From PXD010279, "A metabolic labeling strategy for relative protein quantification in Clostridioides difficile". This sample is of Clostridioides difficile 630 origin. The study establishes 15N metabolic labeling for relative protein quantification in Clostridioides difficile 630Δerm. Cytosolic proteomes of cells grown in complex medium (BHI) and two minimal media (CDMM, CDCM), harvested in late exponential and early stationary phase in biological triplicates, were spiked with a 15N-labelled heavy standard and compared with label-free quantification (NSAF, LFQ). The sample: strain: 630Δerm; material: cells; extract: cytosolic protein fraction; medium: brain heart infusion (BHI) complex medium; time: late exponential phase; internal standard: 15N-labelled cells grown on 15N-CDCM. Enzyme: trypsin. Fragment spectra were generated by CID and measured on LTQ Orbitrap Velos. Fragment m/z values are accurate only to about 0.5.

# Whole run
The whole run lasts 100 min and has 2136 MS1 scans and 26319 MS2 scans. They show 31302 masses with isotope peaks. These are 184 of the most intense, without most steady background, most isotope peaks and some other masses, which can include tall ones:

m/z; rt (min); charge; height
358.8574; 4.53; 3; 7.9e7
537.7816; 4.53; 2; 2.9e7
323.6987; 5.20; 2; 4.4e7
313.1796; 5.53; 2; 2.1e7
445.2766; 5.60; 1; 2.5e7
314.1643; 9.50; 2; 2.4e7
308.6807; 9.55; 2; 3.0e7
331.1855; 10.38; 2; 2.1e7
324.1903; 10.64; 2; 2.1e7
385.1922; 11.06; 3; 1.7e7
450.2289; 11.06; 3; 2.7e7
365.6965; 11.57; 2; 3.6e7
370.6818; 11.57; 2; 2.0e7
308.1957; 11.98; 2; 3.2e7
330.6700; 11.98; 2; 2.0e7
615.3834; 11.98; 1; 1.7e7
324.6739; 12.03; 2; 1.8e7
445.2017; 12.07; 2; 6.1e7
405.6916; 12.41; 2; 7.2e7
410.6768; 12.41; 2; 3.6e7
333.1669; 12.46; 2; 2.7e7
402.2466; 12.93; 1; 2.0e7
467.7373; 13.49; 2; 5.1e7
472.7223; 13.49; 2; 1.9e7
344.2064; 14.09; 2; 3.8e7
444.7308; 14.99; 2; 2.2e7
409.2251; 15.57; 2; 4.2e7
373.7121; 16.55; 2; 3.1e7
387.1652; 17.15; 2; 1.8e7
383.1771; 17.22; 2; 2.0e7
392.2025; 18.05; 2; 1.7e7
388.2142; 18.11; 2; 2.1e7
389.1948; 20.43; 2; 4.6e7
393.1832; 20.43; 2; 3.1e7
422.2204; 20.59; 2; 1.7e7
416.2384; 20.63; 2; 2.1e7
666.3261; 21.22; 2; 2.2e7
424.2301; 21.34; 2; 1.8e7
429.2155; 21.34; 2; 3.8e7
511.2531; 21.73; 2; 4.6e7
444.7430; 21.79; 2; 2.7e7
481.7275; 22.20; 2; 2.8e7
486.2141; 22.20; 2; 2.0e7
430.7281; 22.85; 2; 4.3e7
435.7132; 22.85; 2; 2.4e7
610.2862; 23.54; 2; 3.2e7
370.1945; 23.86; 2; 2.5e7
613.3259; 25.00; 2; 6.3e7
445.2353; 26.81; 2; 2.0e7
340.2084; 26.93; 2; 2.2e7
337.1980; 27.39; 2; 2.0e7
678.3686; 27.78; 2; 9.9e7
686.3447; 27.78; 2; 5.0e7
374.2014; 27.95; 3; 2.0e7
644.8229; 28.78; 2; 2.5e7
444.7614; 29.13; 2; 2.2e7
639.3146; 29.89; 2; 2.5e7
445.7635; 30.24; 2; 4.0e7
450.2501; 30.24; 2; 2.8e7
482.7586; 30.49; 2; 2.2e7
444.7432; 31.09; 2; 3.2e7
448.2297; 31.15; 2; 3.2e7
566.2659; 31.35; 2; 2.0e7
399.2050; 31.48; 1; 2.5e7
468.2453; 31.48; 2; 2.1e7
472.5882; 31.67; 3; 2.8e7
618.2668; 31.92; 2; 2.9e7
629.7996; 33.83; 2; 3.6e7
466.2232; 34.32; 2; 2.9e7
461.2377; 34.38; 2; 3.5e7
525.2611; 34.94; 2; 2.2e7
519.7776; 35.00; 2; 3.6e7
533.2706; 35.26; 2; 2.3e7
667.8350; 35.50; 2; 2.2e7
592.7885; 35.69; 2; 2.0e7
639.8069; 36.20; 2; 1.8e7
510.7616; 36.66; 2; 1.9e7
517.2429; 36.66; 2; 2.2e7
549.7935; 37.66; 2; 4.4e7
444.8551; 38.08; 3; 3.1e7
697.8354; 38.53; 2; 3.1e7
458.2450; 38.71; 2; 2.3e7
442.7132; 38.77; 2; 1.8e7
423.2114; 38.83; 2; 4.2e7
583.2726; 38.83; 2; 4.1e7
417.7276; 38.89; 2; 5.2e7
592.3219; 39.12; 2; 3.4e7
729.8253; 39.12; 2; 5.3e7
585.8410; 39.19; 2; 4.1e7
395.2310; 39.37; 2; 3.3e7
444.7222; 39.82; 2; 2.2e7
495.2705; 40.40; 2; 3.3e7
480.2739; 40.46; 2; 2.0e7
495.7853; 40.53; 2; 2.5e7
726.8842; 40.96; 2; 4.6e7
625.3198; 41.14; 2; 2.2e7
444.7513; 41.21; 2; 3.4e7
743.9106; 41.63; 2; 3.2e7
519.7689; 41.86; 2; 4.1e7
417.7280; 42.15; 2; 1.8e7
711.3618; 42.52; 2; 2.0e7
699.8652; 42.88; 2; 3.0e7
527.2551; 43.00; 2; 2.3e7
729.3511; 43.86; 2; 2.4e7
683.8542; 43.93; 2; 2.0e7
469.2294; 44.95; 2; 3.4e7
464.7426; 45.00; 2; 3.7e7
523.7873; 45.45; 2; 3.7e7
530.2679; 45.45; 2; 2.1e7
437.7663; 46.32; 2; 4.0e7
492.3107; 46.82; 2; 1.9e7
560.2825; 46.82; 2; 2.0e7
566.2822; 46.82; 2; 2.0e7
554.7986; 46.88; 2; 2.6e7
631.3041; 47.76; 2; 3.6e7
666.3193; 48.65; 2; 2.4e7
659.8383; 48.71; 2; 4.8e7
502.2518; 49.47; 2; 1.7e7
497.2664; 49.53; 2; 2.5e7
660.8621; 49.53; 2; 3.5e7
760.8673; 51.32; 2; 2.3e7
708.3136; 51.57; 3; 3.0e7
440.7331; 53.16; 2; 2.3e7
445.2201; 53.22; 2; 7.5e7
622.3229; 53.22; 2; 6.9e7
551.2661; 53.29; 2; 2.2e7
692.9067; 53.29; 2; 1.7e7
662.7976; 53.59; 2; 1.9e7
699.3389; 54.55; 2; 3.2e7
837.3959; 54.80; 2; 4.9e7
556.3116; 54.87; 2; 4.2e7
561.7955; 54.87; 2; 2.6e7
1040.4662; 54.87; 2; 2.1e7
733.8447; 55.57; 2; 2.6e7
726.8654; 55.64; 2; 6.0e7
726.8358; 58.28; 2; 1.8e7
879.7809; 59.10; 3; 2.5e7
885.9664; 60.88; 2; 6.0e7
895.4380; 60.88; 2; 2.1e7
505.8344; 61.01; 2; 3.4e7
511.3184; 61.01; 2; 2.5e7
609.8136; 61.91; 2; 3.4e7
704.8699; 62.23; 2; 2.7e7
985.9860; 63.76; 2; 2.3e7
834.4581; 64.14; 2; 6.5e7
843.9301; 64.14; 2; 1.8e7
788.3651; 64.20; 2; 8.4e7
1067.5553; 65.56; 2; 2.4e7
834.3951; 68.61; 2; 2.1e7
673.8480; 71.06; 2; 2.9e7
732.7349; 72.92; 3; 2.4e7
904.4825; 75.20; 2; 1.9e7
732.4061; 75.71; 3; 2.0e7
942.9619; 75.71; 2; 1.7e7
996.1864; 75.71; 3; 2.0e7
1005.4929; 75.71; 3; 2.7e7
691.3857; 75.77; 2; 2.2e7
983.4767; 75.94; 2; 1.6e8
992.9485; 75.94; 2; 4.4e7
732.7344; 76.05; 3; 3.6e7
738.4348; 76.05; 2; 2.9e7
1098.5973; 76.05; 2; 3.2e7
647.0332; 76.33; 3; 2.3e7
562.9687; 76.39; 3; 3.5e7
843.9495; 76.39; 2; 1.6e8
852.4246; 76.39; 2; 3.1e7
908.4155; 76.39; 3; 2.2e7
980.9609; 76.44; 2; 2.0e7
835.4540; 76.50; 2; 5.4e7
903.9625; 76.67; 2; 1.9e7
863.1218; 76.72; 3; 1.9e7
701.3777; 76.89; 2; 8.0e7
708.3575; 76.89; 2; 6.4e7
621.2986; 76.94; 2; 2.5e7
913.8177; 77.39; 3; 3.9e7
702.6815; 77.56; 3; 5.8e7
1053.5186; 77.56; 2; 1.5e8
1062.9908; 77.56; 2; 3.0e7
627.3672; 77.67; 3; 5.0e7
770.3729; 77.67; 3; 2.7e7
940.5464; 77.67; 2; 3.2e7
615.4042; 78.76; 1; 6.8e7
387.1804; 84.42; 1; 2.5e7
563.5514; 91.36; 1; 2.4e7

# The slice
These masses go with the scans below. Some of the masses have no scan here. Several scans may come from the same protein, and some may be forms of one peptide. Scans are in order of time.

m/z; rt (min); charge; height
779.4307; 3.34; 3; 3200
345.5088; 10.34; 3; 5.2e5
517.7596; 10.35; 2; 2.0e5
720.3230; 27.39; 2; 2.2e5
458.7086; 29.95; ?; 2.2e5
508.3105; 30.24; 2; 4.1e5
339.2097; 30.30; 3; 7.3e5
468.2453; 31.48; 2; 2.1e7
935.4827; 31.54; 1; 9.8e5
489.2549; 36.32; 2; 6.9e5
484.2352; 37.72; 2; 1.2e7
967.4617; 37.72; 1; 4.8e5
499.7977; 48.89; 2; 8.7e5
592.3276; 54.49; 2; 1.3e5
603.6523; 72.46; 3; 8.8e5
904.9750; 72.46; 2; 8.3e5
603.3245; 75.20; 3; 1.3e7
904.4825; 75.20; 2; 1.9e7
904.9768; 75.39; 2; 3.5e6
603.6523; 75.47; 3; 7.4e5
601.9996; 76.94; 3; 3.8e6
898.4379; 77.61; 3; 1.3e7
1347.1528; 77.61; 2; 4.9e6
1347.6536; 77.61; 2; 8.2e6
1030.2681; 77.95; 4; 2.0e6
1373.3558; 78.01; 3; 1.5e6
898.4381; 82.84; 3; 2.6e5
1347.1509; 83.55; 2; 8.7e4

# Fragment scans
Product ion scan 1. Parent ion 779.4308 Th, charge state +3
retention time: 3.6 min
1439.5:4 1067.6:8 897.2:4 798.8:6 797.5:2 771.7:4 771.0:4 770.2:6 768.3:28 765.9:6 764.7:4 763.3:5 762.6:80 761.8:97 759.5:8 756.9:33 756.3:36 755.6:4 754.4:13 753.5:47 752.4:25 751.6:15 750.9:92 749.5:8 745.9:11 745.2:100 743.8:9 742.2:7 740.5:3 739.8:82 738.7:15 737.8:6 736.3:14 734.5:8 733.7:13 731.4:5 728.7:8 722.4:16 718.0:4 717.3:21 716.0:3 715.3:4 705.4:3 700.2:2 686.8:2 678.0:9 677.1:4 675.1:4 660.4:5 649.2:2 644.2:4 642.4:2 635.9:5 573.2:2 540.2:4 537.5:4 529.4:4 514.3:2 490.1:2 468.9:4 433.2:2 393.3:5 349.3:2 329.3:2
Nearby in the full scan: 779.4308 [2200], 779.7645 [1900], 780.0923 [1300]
Peptide matches: no reliable match

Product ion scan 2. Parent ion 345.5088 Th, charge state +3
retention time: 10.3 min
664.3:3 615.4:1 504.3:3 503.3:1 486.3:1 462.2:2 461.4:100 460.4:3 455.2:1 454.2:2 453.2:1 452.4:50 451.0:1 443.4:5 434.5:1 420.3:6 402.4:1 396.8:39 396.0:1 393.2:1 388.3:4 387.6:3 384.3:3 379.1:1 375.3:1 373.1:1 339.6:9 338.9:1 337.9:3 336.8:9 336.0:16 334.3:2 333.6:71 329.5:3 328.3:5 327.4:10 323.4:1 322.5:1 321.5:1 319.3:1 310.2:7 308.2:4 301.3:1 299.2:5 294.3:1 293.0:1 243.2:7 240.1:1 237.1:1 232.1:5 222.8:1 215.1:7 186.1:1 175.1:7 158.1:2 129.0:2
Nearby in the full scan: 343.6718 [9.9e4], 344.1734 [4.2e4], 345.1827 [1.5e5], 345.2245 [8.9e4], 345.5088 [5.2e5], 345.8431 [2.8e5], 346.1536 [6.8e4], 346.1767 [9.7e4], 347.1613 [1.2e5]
Peptide matches: {"IEKDESTGR": "secure, 99%"}
Source protein: tRNA-specific 2-thiouridylase MnmA (mnmA, Q18BE2)
What each peak is:
175.1,y1
232.1,y2
243.2,b2
299.2,b5-H2O²⁺
339.6,prec-H2O³⁺
396.8,y7²⁺
420.3,y4
452.4,y8-H2O²⁺
461.4,y8²⁺
664.3,y6

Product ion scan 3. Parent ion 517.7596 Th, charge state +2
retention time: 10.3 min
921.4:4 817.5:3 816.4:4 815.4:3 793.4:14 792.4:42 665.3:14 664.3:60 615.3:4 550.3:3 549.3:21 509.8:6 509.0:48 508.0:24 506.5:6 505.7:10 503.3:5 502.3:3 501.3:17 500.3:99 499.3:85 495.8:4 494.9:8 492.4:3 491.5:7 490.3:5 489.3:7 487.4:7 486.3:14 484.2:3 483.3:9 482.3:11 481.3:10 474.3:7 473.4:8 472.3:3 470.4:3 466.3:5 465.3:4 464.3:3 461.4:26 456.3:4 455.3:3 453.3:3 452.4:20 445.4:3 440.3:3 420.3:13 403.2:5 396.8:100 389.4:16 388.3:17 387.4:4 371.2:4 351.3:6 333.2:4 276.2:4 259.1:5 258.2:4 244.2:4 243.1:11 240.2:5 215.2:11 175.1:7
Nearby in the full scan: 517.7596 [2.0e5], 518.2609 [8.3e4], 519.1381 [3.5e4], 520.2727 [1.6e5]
The same neutral mass as scan 2, at another charge and at about the same time. Recurring here: scan 2's b2, y1, y4, y6, y7²⁺ and y8²⁺.
Peptide matches: {"IEKDESTGR": "secure, 99%"}
Source protein: tRNA-specific 2-thiouridylase MnmA (mnmA, Q18BE2)
What each peak is:
175.1,y1
215.2,a2 or y2-NH3
243.1,b2
333.2,y3
371.2,b3
396.8,y7²⁺
403.2,y4-NH3
420.3,y4
452.4,y8-H2O²⁺
461.4,y8²⁺
486.3,b4
509.0,prec-H2O²⁺
549.3,y5
550.3,y5 iso1
615.3,b5
664.3,y6
665.3,y6 iso1
792.4,y7
793.4,y7 iso1
921.4,y8

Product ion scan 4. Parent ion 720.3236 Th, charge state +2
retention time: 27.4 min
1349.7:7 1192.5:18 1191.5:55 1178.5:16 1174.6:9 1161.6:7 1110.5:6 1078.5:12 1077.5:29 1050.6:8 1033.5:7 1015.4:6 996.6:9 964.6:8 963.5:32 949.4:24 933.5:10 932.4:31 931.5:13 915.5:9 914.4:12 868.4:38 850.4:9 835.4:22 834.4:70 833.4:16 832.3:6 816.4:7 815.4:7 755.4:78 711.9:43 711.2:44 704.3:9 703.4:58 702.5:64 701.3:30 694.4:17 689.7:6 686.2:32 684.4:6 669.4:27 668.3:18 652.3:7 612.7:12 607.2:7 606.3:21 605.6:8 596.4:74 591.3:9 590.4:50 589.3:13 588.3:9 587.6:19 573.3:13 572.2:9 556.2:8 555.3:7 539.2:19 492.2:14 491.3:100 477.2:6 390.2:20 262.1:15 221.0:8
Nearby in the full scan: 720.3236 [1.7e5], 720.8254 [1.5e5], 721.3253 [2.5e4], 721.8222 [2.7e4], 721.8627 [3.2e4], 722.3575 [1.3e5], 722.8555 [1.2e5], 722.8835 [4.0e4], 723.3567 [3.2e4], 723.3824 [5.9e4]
Peptide matches: {"TFNNEDEVTQSR": "secure, 99%"}
Source protein: (R)-2-hydroxyisocaproyl-CoA dehydratase alpha subunit (hadB, Q5U924)
What each peak is:
221.0,a2
262.1,y2
390.2,y3
477.2,b4
491.3,y4
492.2,y4 iso1
539.2,y9²⁺
572.2,y5-H2O
573.3,y5-NH3
588.3,b5-H2O
589.3,b5-NH3
590.4,y5
591.3,y5 iso1
596.4,y10²⁺
606.3,b5
607.2,b5 iso1
711.2,prec-H2O²⁺
816.4,y7-H2O
832.3,b7-H2O
833.4,b7-NH3
834.4,y7
835.4,y7 iso1
850.4,b7
931.5,b8-H2O
932.4,b8-NH3
933.5,b8-NH3 iso1
949.4,b8
963.5,y8
964.6,y8 iso1
1033.5,b9-NH3
1077.5,y9
1078.5,y9 iso1
1161.6,b10-NH3
1174.6,y10-NH3
1178.5,b10
1191.5,y10
1192.5,y10 iso1

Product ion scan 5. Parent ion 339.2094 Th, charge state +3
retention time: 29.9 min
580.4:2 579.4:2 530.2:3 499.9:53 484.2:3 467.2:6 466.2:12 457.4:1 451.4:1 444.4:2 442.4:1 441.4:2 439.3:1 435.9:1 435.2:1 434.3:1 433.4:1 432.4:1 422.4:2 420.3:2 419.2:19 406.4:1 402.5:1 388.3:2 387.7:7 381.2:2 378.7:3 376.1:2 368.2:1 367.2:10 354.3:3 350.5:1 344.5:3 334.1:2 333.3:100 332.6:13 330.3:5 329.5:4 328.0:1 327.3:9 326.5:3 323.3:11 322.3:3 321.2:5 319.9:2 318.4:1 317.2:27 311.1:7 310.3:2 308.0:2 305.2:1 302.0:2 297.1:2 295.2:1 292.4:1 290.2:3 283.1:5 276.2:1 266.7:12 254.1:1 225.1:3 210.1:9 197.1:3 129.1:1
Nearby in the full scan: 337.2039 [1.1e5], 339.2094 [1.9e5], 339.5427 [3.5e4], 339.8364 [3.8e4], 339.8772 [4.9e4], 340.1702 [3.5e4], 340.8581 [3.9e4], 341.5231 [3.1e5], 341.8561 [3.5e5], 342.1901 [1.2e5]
Peptide matches: {"QLEIISGKK": "secure, 99%"}
Source protein: (R)-2-hydroxyisocaproyl-CoA dehydratase alpha subunit (hadB, Q5U924)
What each peak is:
210.1,y4²⁺
225.1,b2-NH3
266.7,y5²⁺
323.3,y6²⁺
333.3,prec-H2O³⁺
354.3,b3-NH3
387.7,y7²⁺
419.2,y4
420.3,y4 iso1
466.2,b4-H2O
484.2,b4

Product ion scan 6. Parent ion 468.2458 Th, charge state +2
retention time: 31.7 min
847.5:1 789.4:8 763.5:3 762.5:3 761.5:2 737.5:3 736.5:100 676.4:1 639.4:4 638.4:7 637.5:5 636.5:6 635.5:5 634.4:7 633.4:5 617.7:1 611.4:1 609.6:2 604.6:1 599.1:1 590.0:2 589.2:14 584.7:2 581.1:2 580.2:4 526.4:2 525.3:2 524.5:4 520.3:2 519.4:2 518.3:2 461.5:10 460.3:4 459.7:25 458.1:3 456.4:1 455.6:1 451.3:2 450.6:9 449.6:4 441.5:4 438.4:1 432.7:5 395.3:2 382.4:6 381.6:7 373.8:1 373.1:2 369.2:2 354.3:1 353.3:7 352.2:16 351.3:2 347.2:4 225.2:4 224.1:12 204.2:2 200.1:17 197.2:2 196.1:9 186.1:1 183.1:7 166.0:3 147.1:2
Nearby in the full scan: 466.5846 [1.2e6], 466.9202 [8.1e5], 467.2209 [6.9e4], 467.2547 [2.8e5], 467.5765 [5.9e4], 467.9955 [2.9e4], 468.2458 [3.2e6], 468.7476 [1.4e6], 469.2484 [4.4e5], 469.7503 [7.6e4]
Peptide matches: {"AQFEEAIK": "secure, 99%"}
Source protein: (R)-2-hydroxyisocaproyl-CoA dehydratase alpha subunit (hadB, Q5U924)
What each peak is:
147.1,y1
183.1,b2-NH3
200.1,b2
347.2,b3
460.3,y4
589.2,y5
590.0,y5 iso1
736.5,y6
737.5,y6 iso1
789.4,b7

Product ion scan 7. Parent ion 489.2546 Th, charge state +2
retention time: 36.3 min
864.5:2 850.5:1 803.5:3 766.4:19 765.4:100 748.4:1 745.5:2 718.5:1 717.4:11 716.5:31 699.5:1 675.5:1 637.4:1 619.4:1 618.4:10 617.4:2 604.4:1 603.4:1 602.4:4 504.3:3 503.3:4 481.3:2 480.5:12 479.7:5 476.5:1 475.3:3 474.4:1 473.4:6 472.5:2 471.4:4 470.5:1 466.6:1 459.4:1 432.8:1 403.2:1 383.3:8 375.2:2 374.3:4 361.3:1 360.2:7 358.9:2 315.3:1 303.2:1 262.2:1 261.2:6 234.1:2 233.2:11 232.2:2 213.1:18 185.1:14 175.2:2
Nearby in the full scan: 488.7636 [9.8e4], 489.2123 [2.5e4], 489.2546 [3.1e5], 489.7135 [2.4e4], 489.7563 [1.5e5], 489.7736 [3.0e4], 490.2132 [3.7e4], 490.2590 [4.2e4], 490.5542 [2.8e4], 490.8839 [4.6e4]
Peptide matches: {"IVFDEAQR": "secure, 99%"}
Source protein: tRNA-specific 2-thiouridylase MnmA (mnmA, Q18BE2)
What each peak is:
185.1,a2
213.1,b2
360.2,b3
361.3,b3 iso1
374.3,y3
383.3,y6²⁺
475.3,b4
480.5,prec-H2O²⁺
503.3,y4
618.4,y5
619.4,y5 iso1
765.4,y6
766.4,y6 iso1
803.5,b7
864.5,y7

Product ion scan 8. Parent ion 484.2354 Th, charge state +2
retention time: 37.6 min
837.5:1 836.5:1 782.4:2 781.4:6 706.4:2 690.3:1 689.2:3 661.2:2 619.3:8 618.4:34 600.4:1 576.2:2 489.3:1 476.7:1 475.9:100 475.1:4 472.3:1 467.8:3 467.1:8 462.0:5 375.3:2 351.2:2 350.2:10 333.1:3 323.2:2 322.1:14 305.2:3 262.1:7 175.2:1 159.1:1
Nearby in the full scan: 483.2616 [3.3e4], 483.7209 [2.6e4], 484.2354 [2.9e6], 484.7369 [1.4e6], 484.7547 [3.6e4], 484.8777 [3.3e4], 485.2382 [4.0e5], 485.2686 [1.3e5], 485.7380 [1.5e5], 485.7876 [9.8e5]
Peptide matches: {"WYENISR": "secure, 99%"}
Source protein: (R)-2-hydroxyisocaproyl-CoA dehydratase alpha subunit (hadB, Q5U924)
What each peak is:
175.2,y1
262.1,y2
322.1,a2
333.1,b2-NH3
350.2,b2
351.2,b2 iso1
375.3,y3
618.4,y5
619.3,y5 iso1
689.2,b5-NH3
690.3,b5-NH3 iso1
706.4,b5
781.4,y6
782.4,y6 iso1

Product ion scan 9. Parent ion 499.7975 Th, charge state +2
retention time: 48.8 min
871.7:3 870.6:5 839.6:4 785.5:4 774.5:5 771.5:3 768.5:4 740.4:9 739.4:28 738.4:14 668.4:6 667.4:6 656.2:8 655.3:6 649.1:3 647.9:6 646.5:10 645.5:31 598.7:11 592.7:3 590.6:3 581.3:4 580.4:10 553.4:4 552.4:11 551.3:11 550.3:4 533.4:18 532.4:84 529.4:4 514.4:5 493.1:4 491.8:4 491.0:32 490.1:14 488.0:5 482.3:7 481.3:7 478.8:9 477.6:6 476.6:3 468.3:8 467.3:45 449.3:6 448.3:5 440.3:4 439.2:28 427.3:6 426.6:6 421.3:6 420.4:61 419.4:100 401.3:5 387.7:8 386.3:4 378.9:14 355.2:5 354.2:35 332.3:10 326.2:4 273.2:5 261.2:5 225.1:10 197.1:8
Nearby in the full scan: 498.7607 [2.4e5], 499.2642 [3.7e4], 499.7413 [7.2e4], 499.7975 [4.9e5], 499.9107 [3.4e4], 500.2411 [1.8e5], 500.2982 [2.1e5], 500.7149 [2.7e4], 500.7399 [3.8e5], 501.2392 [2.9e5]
Against scan 5, the neutral mass is about 17.03 Da lighter. Recurring here: scan 5's y4 and y7²⁺. Shifted by that mass: that scan's b4 to 467.3.
Peptide matches: {"[-17.0265]-QLEIISGKK": "secure, 99%"}
Source protein: (R)-2-hydroxyisocaproyl-CoA dehydratase alpha subunit (hadB, Q5U924)
What each peak is:
197.1,a2
225.1,b2
326.2,a3
332.3,y3
354.2,b3
355.2,b3 iso1
378.9,y7-H2O²⁺
387.7,y7²⁺
401.3,y4-H2O
419.4,y4
449.3,b4-H2O
467.3,b4
468.3,b4 iso1
491.0,prec-H2O²⁺
514.4,y5-H2O
532.4,y5
533.4,y5 iso1
580.4,b5
581.3,b5 iso1
645.5,y6
646.5,y6 iso1
667.4,b6
774.5,y7
870.6,y8-NH3

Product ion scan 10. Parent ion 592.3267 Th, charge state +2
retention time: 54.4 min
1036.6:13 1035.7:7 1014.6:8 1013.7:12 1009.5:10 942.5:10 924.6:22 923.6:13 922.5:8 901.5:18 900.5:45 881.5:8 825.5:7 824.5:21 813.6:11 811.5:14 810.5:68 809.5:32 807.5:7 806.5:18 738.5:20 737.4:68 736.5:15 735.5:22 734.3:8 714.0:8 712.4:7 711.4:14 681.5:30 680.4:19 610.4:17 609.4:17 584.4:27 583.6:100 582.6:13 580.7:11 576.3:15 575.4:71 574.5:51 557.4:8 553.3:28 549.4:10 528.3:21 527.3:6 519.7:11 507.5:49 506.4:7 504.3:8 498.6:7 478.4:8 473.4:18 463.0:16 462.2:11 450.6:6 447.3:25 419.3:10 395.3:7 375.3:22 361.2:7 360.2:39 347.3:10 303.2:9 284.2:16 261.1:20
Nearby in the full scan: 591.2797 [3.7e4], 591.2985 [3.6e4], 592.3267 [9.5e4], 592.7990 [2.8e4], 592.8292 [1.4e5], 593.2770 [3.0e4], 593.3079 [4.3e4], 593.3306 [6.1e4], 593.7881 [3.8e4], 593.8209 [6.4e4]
Peptide matches: {"GILYYTIGQR": "secure, 99%"}
Source protein: tRNA-specific 2-thiouridylase MnmA (mnmA, Q18BE2)
What each peak is:
284.2,b3
303.2,y2
360.2,y3
361.2,y3 iso1
419.3,a4
447.3,b4
473.4,y4
507.5,y8²⁺
557.4,y5-NH3
574.5,y5
583.6,prec-H2O²⁺
610.4,b5
711.4,b6
712.4,b6 iso1
737.4,y6
738.5,y6 iso1
806.5,b7-H2O
807.5,b7-H2O iso1
824.5,b7
825.5,b7 iso1
881.5,b8
900.5,y7
901.5,y7 iso1
1009.5,b9
1013.7,y8
1014.6,y8 iso1

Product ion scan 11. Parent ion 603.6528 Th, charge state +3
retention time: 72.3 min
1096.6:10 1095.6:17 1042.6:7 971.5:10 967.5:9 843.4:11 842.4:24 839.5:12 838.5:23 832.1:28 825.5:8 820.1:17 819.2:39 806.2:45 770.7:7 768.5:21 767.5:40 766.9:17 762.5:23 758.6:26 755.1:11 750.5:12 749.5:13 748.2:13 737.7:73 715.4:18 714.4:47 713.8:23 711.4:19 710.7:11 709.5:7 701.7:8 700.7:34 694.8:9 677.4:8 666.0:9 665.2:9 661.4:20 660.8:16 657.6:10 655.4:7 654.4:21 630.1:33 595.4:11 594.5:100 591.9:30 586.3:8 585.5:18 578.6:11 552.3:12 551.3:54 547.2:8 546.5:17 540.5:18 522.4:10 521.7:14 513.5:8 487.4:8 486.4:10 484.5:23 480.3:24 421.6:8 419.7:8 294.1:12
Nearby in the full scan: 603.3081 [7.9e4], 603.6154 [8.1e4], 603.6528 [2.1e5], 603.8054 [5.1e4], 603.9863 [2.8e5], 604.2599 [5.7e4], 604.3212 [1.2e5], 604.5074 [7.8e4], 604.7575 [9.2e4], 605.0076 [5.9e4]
Peptide matches: {"VVINDLLAEQYAN[+0.9840]AFK": "probable, 95%"}
Source protein: (R)-2-hydroxyisocaproyl-CoA dehydratase alpha subunit (hadB, Q5U924)
What each peak is:
294.1,y2
419.7,b8²⁺
480.3,y4
484.5,b9²⁺
486.4,y8²⁺
551.3,y5
552.3,y5 iso1
578.6,y10²⁺
630.1,b11²⁺
654.4,b6
655.4,b6 iso1
714.4,y6
715.4,y6 iso1
758.6,b14²⁺
767.5,b7
768.5,b7 iso1
806.2,y14²⁺
832.1,b15²⁺
838.5,b8
839.5,b8 iso1
842.4,y7
843.4,y7 iso1
967.5,b9
971.5,y8
1042.6,y9
1095.6,b10
1096.6,b10 iso1

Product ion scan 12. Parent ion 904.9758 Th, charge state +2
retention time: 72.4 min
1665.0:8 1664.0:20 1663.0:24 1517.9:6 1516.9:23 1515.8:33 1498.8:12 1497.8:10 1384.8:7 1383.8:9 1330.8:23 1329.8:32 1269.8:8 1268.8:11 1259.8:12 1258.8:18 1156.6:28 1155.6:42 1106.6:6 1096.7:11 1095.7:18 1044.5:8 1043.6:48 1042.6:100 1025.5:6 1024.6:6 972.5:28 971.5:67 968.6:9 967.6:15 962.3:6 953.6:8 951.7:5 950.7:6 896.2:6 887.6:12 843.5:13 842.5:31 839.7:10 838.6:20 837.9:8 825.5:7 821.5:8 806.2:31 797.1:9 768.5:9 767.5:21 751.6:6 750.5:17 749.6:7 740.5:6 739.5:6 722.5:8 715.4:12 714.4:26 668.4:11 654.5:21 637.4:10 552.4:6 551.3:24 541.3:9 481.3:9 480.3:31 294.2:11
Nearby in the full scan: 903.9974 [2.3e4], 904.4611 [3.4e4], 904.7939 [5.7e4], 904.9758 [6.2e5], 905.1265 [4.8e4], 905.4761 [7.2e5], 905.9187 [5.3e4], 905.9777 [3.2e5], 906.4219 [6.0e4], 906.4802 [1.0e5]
The same neutral mass as scan 11, at another charge and at about the same time. Shared peaks include scan 11's y2, y4, y5, y6, y7, y8, y9 and y14²⁺.
Peptide matches: {"VVINDLLAEQYAN[+0.9840]AFK": "probable, 90%"}
Source protein: (R)-2-hydroxyisocaproyl-CoA dehydratase alpha subunit (hadB, Q5U924)
What each peak is:
294.2,y2
480.3,y4
481.3,y4 iso1
541.3,b5
551.3,y5
552.4,y5 iso1
637.4,b6-NH3
654.5,b6
714.4,y6
715.4,y6 iso1
739.5,a7
740.5,y13-H2O²⁺
750.5,b7-NH3
751.6,b7-NH3 iso1
767.5,b7
768.5,b7 iso1
797.1,y14-H2O²⁺
806.2,y14²⁺
821.5,b8-NH3
825.5,y7-NH3
838.6,b8
839.7,b8 iso1
842.5,y7
843.5,y7 iso1
896.2,prec-H2O²⁺
950.7,b9-NH3
953.6,y8-H2O
967.6,b9
968.6,b9 iso1
971.5,y8
972.5,y8 iso1
1024.6,y9-H2O
1025.5,y9-NH3
1042.6,y9
1043.6,y9 iso1
1095.7,b10
1096.7,b10 iso1
1155.6,y10
1156.6,y10 iso1
1258.8,b11
1259.8,b11 iso1
1268.8,y11
1269.8,y11 iso1
1329.8,b12
1330.8,b12 iso1
1383.8,y12
1384.8,y12 iso1
1497.8,y13
1498.8,b14-NH3
1515.8,b14
1516.9,b14 iso1
1663.0,b15
1664.0,b15 iso1

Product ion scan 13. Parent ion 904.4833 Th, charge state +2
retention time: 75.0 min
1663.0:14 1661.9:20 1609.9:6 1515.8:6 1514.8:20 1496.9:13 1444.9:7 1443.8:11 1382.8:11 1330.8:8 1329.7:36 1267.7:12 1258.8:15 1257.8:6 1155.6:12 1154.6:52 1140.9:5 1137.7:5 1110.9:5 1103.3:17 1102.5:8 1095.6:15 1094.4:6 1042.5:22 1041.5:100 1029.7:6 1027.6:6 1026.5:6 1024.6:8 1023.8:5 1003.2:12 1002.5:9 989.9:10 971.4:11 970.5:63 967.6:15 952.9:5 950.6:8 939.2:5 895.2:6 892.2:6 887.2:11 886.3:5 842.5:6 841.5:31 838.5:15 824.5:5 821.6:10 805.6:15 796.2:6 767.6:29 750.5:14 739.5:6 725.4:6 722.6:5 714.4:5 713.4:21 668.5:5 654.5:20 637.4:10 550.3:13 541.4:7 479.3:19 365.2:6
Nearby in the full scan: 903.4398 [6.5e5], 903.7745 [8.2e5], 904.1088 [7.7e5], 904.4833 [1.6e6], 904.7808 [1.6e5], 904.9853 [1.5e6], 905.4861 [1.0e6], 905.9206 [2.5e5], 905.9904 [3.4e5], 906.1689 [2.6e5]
Compared with scan 11, the neutral mass is about 0.98 Da lighter. Recurring here: scan 11's b6, b7, b8, b9 and b10.
Peptide matches: {"VVINDLLAEQYANAFK": "secure, 99%"}
Source protein: (R)-2-hydroxyisocaproyl-CoA dehydratase alpha subunit (hadB, Q5U924)
What each peak is:
365.2,y3
479.3,y4
541.4,b5
550.3,y5
637.4,b6-NH3
654.5,b6
713.4,y6
714.4,y6 iso1
739.5,a7
750.5,b7-NH3
767.6,b7
805.6,y14²⁺
821.6,b8-NH3
824.5,y7-NH3
838.5,b8
841.5,y7
842.5,y7 iso1
950.6,b9-NH3
967.6,b9
970.5,y8
971.4,y8 iso1
1024.6,y9-NH3
1041.5,y9
1042.5,y9 iso1
1095.6,b10
1137.7,y10-NH3
1154.6,y10
1155.6,y10 iso1
1258.8,b11
1267.7,y11
1329.7,b12
1330.8,b12 iso1
1382.8,y12
1443.8,b13
1444.9,b13 iso1
1496.9,y13 or b14-H2O
1514.8,b14
1515.8,b14 iso1
1609.9,y14
1661.9,b15
1663.0,b15 iso1

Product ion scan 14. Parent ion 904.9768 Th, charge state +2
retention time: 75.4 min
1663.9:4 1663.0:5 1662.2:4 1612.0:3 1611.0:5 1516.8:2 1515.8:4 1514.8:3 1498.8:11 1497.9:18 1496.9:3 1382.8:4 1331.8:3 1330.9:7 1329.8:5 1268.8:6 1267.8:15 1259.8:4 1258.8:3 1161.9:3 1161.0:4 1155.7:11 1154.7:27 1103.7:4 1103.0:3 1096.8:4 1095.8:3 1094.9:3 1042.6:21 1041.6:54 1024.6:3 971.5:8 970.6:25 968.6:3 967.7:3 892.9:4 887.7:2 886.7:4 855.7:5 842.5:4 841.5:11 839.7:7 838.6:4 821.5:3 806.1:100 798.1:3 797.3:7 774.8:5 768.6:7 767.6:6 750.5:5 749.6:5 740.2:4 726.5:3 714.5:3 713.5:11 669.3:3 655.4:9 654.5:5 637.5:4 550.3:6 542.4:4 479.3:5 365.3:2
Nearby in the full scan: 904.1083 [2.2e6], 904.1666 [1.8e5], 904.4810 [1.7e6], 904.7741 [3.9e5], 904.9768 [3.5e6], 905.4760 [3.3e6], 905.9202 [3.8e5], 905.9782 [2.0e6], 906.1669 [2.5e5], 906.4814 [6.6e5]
The same precursor as scan 12, but 3 min later. A modification may sit on another residue here, which would move the fragments between the two sites. Shared peaks include scan 12's b14, b15 and y14²⁺.
Peptide matches: {"VVIN[+0.9840]DLLAEQYANAFK": "secure, 98%"}
Source protein: (R)-2-hydroxyisocaproyl-CoA dehydratase alpha subunit (hadB, Q5U924)
What each peak is:
365.3,y3
479.3,y4
542.4,b5
550.3,y5
637.5,b6-H2O
655.4,b6
713.5,y6
714.5,y6 iso1
749.6,y13²⁺
750.5,b7-H2O
768.6,b7
806.1,y14²⁺
821.5,b8-H2O
839.7,b8
841.5,y7
842.5,y7 iso1
855.7,y15²⁺
968.6,b9
970.6,y8
971.5,y8 iso1
1024.6,y9-NH3
1041.6,y9
1042.6,y9 iso1
1096.8,b10
1154.7,y10
1155.7,y10 iso1
1259.8,b11
1267.8,y11
1268.8,y11 iso1
1330.9,b12
1331.8,b12 iso1
1382.8,y12
1497.9,y13 or b14-H2O
1515.8,b14
1516.8,b14 iso1
1611.0,y14
1612.0,y14 iso1
1663.0,b15
1663.9,b15 iso1

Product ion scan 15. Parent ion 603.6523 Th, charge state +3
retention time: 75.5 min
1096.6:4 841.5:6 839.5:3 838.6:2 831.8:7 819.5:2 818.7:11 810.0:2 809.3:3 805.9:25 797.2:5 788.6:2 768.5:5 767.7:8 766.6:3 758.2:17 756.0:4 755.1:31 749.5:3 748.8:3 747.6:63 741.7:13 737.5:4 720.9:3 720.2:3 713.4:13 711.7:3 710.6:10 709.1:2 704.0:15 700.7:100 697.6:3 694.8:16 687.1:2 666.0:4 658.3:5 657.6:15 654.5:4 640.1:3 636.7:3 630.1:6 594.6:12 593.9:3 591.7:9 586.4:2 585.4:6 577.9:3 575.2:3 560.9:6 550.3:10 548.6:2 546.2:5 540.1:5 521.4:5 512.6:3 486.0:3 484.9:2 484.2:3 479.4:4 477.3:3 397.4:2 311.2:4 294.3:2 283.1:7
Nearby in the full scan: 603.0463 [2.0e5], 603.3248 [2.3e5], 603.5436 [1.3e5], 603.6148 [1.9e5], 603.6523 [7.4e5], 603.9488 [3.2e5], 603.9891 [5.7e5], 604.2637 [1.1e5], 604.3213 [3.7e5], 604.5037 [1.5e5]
The same precursor as scan 11, but 3 min later. A modification may sit on another residue here, which would move the fragments between the two sites. Shared peaks include scan 11's b14²⁺, y8²⁺ and y14²⁺.
Peptide matches: {"VVIN[+0.9840]DLLAEQYANAFK": "favoured, 65%", "none of these": "outside chance, 35%"}
Source protein: (R)-2-hydroxyisocaproyl-CoA dehydratase alpha subunit (hadB, Q5U924), if the peptide is right
What each peak is:
479.4,y4
486.0,y8²⁺
521.4,y9²⁺
550.3,y5
577.9,y10²⁺
713.4,y6
758.2,b14²⁺
805.9,y14²⁺
839.5,b8
841.5,y7
1096.6,b10

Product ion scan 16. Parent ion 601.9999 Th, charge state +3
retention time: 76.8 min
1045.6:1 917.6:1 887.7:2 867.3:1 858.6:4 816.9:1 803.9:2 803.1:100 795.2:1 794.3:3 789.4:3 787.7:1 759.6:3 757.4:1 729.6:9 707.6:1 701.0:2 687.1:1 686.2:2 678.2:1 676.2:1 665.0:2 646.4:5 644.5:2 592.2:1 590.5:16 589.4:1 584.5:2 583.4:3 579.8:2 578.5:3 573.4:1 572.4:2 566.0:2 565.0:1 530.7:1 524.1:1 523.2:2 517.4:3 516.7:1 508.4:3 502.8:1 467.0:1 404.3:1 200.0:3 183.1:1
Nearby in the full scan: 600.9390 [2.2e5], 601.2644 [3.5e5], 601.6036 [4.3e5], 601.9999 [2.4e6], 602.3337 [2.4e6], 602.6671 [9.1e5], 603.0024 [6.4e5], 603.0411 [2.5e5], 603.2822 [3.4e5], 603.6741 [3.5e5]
Peptide matches: {"AQFEEAIKQLEIISGK": "secure, 99%"}
Source protein: (R)-2-hydroxyisocaproyl-CoA dehydratase alpha subunit (hadB, Q5U924)
What each peak is:
200.0,b2
508.4,y9²⁺
517.4,y5
578.5,y15³⁺
579.8,b10²⁺
644.5,b11²⁺
646.4,y6
665.0,y12²⁺
701.0,b12²⁺
729.6,y13²⁺
759.6,y7
789.4,b7
803.1,y14²⁺
887.7,y8

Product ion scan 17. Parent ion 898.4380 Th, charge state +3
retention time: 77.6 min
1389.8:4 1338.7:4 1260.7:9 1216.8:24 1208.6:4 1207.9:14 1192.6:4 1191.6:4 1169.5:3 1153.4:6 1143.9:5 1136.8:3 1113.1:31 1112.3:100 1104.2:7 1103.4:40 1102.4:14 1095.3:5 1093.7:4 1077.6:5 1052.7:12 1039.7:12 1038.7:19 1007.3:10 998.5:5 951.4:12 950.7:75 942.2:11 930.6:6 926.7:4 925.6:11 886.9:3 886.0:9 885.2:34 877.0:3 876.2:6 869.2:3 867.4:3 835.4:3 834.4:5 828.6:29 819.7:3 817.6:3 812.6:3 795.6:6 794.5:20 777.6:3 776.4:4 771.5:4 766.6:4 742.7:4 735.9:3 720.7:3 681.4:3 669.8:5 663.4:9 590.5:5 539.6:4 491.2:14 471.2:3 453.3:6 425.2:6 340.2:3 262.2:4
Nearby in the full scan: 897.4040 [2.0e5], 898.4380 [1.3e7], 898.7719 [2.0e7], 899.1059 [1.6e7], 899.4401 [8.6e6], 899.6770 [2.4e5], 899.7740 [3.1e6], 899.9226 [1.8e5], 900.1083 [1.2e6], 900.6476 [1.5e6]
Relative to scan 4, this peptide measures about 1253.66 Da heavier. The peaks in common include that scan's y2, y4, y5, y7, y9 and y10.
Peptide matches: {"ELDIPLIMIDTTFNNEDEVTQSR": "secure, 99%"}
Source protein: (R)-2-hydroxyisocaproyl-CoA dehydratase alpha subunit (hadB, Q5U924)
What each peak is:
262.2,y2
340.2,b3-H2O
453.3,b4-H2O
471.2,b4
491.2,y4
590.5,y5
663.4,b6-H2O
681.4,b6
776.4,b7-H2O
794.5,b7
795.6,b7 iso1
828.6,y14²⁺
834.4,y7
835.4,y7 iso1
885.2,y15²⁺
925.6,b8
926.7,b8 iso1
930.6,b16²⁺
950.7,y16²⁺
1007.3,y17²⁺
1038.7,b9
1039.7,b9 iso1
1052.7,b18²⁺
1077.6,y9
1102.4,b19²⁺
1112.3,y19²⁺
1191.6,y10
1207.9,b21-H2O²⁺
1216.8,b21²⁺
1338.7,y11

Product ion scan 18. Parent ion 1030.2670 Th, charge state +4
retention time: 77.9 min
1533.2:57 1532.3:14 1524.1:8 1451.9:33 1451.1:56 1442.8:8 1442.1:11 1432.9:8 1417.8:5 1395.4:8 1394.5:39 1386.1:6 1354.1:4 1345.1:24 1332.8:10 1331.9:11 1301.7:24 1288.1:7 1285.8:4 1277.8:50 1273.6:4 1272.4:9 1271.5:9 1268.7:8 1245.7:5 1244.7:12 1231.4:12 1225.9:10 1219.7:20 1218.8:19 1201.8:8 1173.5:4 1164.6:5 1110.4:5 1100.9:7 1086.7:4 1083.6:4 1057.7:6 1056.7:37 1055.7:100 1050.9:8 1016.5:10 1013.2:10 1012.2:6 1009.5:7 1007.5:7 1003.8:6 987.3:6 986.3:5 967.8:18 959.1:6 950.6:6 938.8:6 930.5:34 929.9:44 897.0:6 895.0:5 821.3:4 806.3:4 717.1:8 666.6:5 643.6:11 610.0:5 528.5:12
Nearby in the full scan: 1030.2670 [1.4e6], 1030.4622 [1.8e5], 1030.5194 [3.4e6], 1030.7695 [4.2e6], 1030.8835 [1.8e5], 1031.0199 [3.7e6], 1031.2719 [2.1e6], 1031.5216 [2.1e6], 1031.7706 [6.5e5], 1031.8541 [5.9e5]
Peptide matches: {"EEGRPVGWSTSVFPQELAEVFDLNVLYPENQAAGVAAK": "probable, 90%"}
Source protein: (R)-2-hydroxyisocaproyl-CoA dehydratase alpha subunit (hadB, Q5U924)
What each peak is:
528.5,y11²⁺
610.0,y12²⁺
643.6,b12²⁺
666.6,y13²⁺
717.1,b13²⁺
950.6,b17²⁺
986.3,b18²⁺
1050.9,b19²⁺
1055.7,y11
1056.7,y11 iso1
1110.4,y21²⁺
1201.8,y12-NH3
1218.8,y12
1231.4,b22²⁺ or y23²⁺
1285.8,b12
1331.9,y13
1332.8,y13 iso1
1345.1,b24²⁺
1394.5,b25²⁺
1432.9,b13
1442.1,b26-H2O²⁺
1451.1,b26²⁺
1532.3,b27²⁺

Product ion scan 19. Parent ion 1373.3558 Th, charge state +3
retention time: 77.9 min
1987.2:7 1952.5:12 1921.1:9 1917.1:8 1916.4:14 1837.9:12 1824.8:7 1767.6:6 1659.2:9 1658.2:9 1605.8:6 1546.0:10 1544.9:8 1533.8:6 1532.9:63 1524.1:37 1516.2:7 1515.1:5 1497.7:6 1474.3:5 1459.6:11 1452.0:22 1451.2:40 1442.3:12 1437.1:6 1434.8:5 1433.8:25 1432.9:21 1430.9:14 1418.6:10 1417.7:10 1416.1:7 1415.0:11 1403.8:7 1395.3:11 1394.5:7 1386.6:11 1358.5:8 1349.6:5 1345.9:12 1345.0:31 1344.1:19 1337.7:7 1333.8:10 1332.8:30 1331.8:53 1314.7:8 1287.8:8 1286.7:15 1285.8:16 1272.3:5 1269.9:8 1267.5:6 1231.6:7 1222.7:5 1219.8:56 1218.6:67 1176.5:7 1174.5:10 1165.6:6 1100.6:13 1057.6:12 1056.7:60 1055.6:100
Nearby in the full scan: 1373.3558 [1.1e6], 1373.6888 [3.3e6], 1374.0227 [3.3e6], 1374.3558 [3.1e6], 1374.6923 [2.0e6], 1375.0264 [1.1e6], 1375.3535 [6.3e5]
Same neutral mass as scan 18, at another charge and at about the same time. The peaks in common include scan 18's b12, b13, b24²⁺, b25²⁺, b26²⁺, y11, y12 and y13.
Peptide matches: {"EEGRPVGWSTSVFPQELAEVFDLNVLYPENQAAGVAAK": "uncertain, 60%", "none of these": "uncertain, 40%"}
Source protein: (R)-2-hydroxyisocaproyl-CoA dehydratase alpha subunit (hadB, Q5U924), if the peptide is right
What each peak is:
1055.6,y11
1056.7,y11 iso1
1218.6,y12
1219.8,y12 iso1
1285.8,b12
1286.7,b12 iso1
1331.8,y13
1332.8,y13 iso1
1344.1,y25²⁺
1345.0,b24²⁺
1394.5,b25²⁺
1430.9,y14
1432.9,b13
1451.2,b26²⁺
1544.9,y15
1546.0,y15 iso1
1658.2,y16
1659.2,y16 iso1
1837.9,b33²⁺

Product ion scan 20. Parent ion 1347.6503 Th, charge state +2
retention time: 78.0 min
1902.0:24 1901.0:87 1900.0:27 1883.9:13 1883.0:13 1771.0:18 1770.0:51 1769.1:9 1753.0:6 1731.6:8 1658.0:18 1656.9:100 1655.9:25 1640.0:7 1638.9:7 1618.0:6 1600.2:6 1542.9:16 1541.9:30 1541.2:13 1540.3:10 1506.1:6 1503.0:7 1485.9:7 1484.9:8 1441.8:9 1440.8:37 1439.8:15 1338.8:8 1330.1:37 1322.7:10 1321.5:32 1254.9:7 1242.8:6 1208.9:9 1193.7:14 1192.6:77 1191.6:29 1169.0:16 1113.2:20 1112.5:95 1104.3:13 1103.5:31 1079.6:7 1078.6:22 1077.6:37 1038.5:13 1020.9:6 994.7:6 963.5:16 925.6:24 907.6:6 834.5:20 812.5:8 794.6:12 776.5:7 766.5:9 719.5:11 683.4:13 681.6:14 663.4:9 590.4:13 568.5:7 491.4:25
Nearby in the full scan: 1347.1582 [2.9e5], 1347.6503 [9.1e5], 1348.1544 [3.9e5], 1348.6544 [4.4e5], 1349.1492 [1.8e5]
Relative to scan 17, this peptide measures about 0.99 Da heavier. The peaks in common include that scan's b7, b8, b9, y4, y5, y7, y9 and y19²⁺.
Peptide matches: {"ELDIPLIMIDTTFN[+0.9840]NEDEVTQSR": "favoured, 80%", "ELDIPLIMIDTTFNN[+0.9840]EDEVTQSR": "outside chance, 15%"}
Source protein: (R)-2-hydroxyisocaproyl-CoA dehydratase alpha subunit (hadB, Q5U924)
What each peak is under the best match:
491.4,y4
568.5,b5
590.4,y5
663.4,b6-H2O
681.6,b6
719.5,y6
766.5,a7
776.5,b7-H2O
794.6,b7
834.5,y7
907.6,b8-H2O
925.6,b8
963.5,y8
1038.5,b9
1077.6,y9
1078.6,y9 iso1
1112.5,y19²⁺
1169.0,y20²⁺
1192.6,y10
1193.7,y10 iso1
1254.9,b11
1322.7,y11-NH3
1440.8,y12
1441.8,y12 iso1
1484.9,b13-H2O
1485.9,b13-H2O iso1
1503.0,b13
1541.9,y13
1542.9,y13 iso1
1618.0,b14
1638.9,y14-H2O
1640.0,y14-H2O iso1
1656.9,y14
1658.0,y14 iso1
1753.0,y15-NH3
1770.0,y15
1771.0,y15 iso1
1883.0,y16-H2O
1883.9,y16-H2O iso1
1901.0,y16
1902.0,y16 iso1

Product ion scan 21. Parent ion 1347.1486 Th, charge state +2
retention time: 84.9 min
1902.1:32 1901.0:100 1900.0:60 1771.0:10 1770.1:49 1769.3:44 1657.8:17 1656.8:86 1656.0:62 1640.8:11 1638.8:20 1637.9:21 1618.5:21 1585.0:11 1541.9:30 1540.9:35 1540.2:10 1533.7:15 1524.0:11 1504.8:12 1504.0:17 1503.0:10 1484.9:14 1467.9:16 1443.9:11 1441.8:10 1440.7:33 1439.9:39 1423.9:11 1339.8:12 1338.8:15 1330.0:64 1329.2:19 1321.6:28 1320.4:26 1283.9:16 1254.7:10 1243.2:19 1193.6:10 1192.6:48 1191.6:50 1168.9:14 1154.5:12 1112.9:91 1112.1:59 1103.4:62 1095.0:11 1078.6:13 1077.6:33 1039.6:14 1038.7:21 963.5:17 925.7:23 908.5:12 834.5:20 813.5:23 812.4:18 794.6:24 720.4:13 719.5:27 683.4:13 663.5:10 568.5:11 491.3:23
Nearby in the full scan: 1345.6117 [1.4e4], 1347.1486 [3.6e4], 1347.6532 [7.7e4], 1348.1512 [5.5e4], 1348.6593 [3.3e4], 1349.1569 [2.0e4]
Same neutral mass as scan 17, in a different charge state, but 7 min later. The peaks in common include that scan's b8, b9, y4, y7, y9, y10, y11 and y19²⁺.
Peptide matches: {"ELDIPLIMIDTTFNNEDEVTQSR": "secure, 99%"}
Source protein: (R)-2-hydroxyisocaproyl-CoA dehydratase alpha subunit (hadB, Q5U924)
What each peak is:
491.3,y4
568.5,b5
663.5,b6-H2O
719.5,y6
720.4,y6 iso1
794.6,b7
834.5,y7
925.7,b8
963.5,y8
1038.7,b9
1039.6,b9 iso1
1077.6,y9
1078.6,y9 iso1
1112.1,y19²⁺
1168.9,y20²⁺
1191.6,y10
1254.7,b11
1321.6,y11-NH3
1338.8,y11
1339.8,y11 iso1
1439.9,y12
1440.7,y12 iso1
1484.9,b13-H2O
1503.0,b13
1540.9,y13
1541.9,y13 iso1
1637.9,y14-H2O
1638.8,y14-H2O iso1
1656.0,y14
1769.3,y15
1770.1,y15 iso1
1900.0,y16

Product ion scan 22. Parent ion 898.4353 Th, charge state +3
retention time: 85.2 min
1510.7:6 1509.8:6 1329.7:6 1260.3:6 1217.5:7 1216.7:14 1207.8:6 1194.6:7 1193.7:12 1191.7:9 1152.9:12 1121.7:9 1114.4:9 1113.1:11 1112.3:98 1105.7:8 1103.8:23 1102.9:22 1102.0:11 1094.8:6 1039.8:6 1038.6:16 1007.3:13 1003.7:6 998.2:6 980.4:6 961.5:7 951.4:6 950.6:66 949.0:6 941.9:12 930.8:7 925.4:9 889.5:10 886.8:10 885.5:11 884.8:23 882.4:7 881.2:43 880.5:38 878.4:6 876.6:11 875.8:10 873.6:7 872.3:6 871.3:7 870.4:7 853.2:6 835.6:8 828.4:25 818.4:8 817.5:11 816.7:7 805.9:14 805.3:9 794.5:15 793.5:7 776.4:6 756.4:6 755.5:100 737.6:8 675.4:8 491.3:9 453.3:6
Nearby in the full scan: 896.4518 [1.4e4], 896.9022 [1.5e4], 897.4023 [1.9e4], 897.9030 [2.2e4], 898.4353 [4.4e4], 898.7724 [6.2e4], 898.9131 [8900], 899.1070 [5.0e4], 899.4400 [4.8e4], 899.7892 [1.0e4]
Same neutral mass as scan 21, at another charge and at about the same time. The peaks in common include scan 21's b7, b8, b9, y4, y10 and y19²⁺.
Peptide matches: {"ELDIPLIMIDTTFNNEDEVTQSR": "probable, 90%"}
Source protein: (R)-2-hydroxyisocaproyl-CoA dehydratase alpha subunit (hadB, Q5U924)
What each peak is:
453.3,b4-H2O
491.3,y4
776.4,b7-H2O
794.5,b7
828.4,y14²⁺
884.8,y15²⁺
925.4,b8
950.6,y16²⁺
1007.3,y17²⁺
1038.6,b9
1039.8,b9 iso1
1102.0,b19²⁺
1112.3,y19²⁺
1152.9,b20²⁺
1191.7,y10
1207.8,b21-H2O²⁺
1216.7,b21²⁺
1260.3,b22²⁺

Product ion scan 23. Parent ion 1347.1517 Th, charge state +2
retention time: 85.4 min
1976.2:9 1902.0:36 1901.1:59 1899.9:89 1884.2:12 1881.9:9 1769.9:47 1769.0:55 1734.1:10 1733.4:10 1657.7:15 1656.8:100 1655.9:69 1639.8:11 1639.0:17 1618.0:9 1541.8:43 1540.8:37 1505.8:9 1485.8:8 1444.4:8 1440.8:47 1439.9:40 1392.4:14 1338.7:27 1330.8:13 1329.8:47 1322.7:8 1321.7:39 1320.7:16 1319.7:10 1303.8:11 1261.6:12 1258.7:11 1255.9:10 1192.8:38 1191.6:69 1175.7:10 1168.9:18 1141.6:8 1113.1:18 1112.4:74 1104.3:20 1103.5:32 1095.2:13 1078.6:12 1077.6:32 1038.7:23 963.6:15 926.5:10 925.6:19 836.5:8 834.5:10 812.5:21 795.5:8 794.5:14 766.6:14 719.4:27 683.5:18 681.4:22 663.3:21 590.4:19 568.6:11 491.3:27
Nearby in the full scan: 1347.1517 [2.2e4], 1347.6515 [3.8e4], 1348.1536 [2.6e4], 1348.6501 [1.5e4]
Same neutral mass as scan 17, in a different charge state, but 8 min later. The peaks in common include scan 17's b9, y4, y5, y7, y9, y10, y11 and y19²⁺.
Peptide matches: {"ELDIPLIMIDTTFNNEDEVTQSR": "secure, 99%"}
Source protein: (R)-2-hydroxyisocaproyl-CoA dehydratase alpha subunit (hadB, Q5U924)
What each peak is:
491.3,y4
590.4,y5
681.4,b6
719.4,y6
766.6,a7
794.5,b7
795.5,b7 iso1
834.5,y7
925.6,b8
926.5,b8 iso1
963.6,y8
1038.7,b9
1077.6,y9
1078.6,y9 iso1
1112.4,y19²⁺
1168.9,y20²⁺
1191.6,y10
1320.7,y11-H2O
1321.7,y11-NH3
1322.7,y11-NH3 iso1
1338.7,y11
1439.9,y12
1540.8,y13
1541.8,y13 iso1
1655.9,y14
1769.0,y15
1769.9,y15 iso1
1881.9,y16-H2O
1899.9,y16

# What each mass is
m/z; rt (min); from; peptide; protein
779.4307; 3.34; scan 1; not assigned; -
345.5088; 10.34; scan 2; IEKDESTGR; mnmA
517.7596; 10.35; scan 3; IEKDESTGR; mnmA
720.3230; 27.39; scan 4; TFNNEDEVTQSR; hadB
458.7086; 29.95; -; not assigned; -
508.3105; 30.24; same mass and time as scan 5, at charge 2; QLEIISGKK; hadB
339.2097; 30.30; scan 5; QLEIISGKK; hadB
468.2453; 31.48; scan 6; AQFEEAIK; hadB
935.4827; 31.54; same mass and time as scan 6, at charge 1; AQFEEAIK; hadB
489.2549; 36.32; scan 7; IVFDEAQR; mnmA
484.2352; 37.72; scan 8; WYENISR; hadB
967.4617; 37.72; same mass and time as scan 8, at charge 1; WYENISR; hadB
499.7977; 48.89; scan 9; [-17.0265]-QLEIISGKK; hadB
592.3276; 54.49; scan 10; GILYYTIGQR; mnmA
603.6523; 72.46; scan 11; VVINDLLAEQYAN[+0.9840]AFK; hadB
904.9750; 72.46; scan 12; VVINDLLAEQYAN[+0.9840]AFK; hadB
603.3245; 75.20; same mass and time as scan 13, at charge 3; VVINDLLAEQYANAFK; hadB
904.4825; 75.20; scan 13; VVINDLLAEQYANAFK; hadB
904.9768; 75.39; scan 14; VVIN[+0.9840]DLLAEQYANAFK; hadB
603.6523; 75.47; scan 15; VVIN[+0.9840]DLLAEQYANAFK (uncertain); hadB, if the peptide is right
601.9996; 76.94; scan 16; AQFEEAIKQLEIISGK; hadB
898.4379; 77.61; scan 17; ELDIPLIMIDTTFNNEDEVTQSR; hadB
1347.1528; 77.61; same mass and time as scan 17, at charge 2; ELDIPLIMIDTTFNNEDEVTQSR; hadB
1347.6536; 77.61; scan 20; ELDIPLIMIDTTFN[+0.9840]NEDEVTQSR (site uncertain); hadB
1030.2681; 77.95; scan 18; EEGRPVGWSTSVFPQELAEVFDLNVLYPENQAAGVAAK; hadB
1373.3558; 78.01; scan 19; EEGRPVGWSTSVFPQELAEVFDLNVLYPENQAAGVAAK (uncertain); hadB, if the peptide is right
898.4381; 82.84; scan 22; ELDIPLIMIDTTFNNEDEVTQSR; hadB
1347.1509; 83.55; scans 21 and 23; ELDIPLIMIDTTFNNEDEVTQSR; hadB

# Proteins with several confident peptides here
- Scans 2, 3, 7 and 10: 3 peptides of tRNA-specific 2-thiouridylase MnmA (mnmA, Q18BE2). These scans cover residues 133-141, 239-248 and 328-335 of its 361 residues.
- Scans 4, 5, 6, 8, 9, 11, 12, 13, 14, 16, 17, 18, 20, 21, 22 and 23: 8 peptides of (R)-2-hydroxyisocaproyl-CoA dehydratase alpha subunit (hadB, Q5U924). These scans cover residues 9-24, 27-64, 123-152 and 158-174 of its 408 residues. Scans 15 and 19 may belong here too.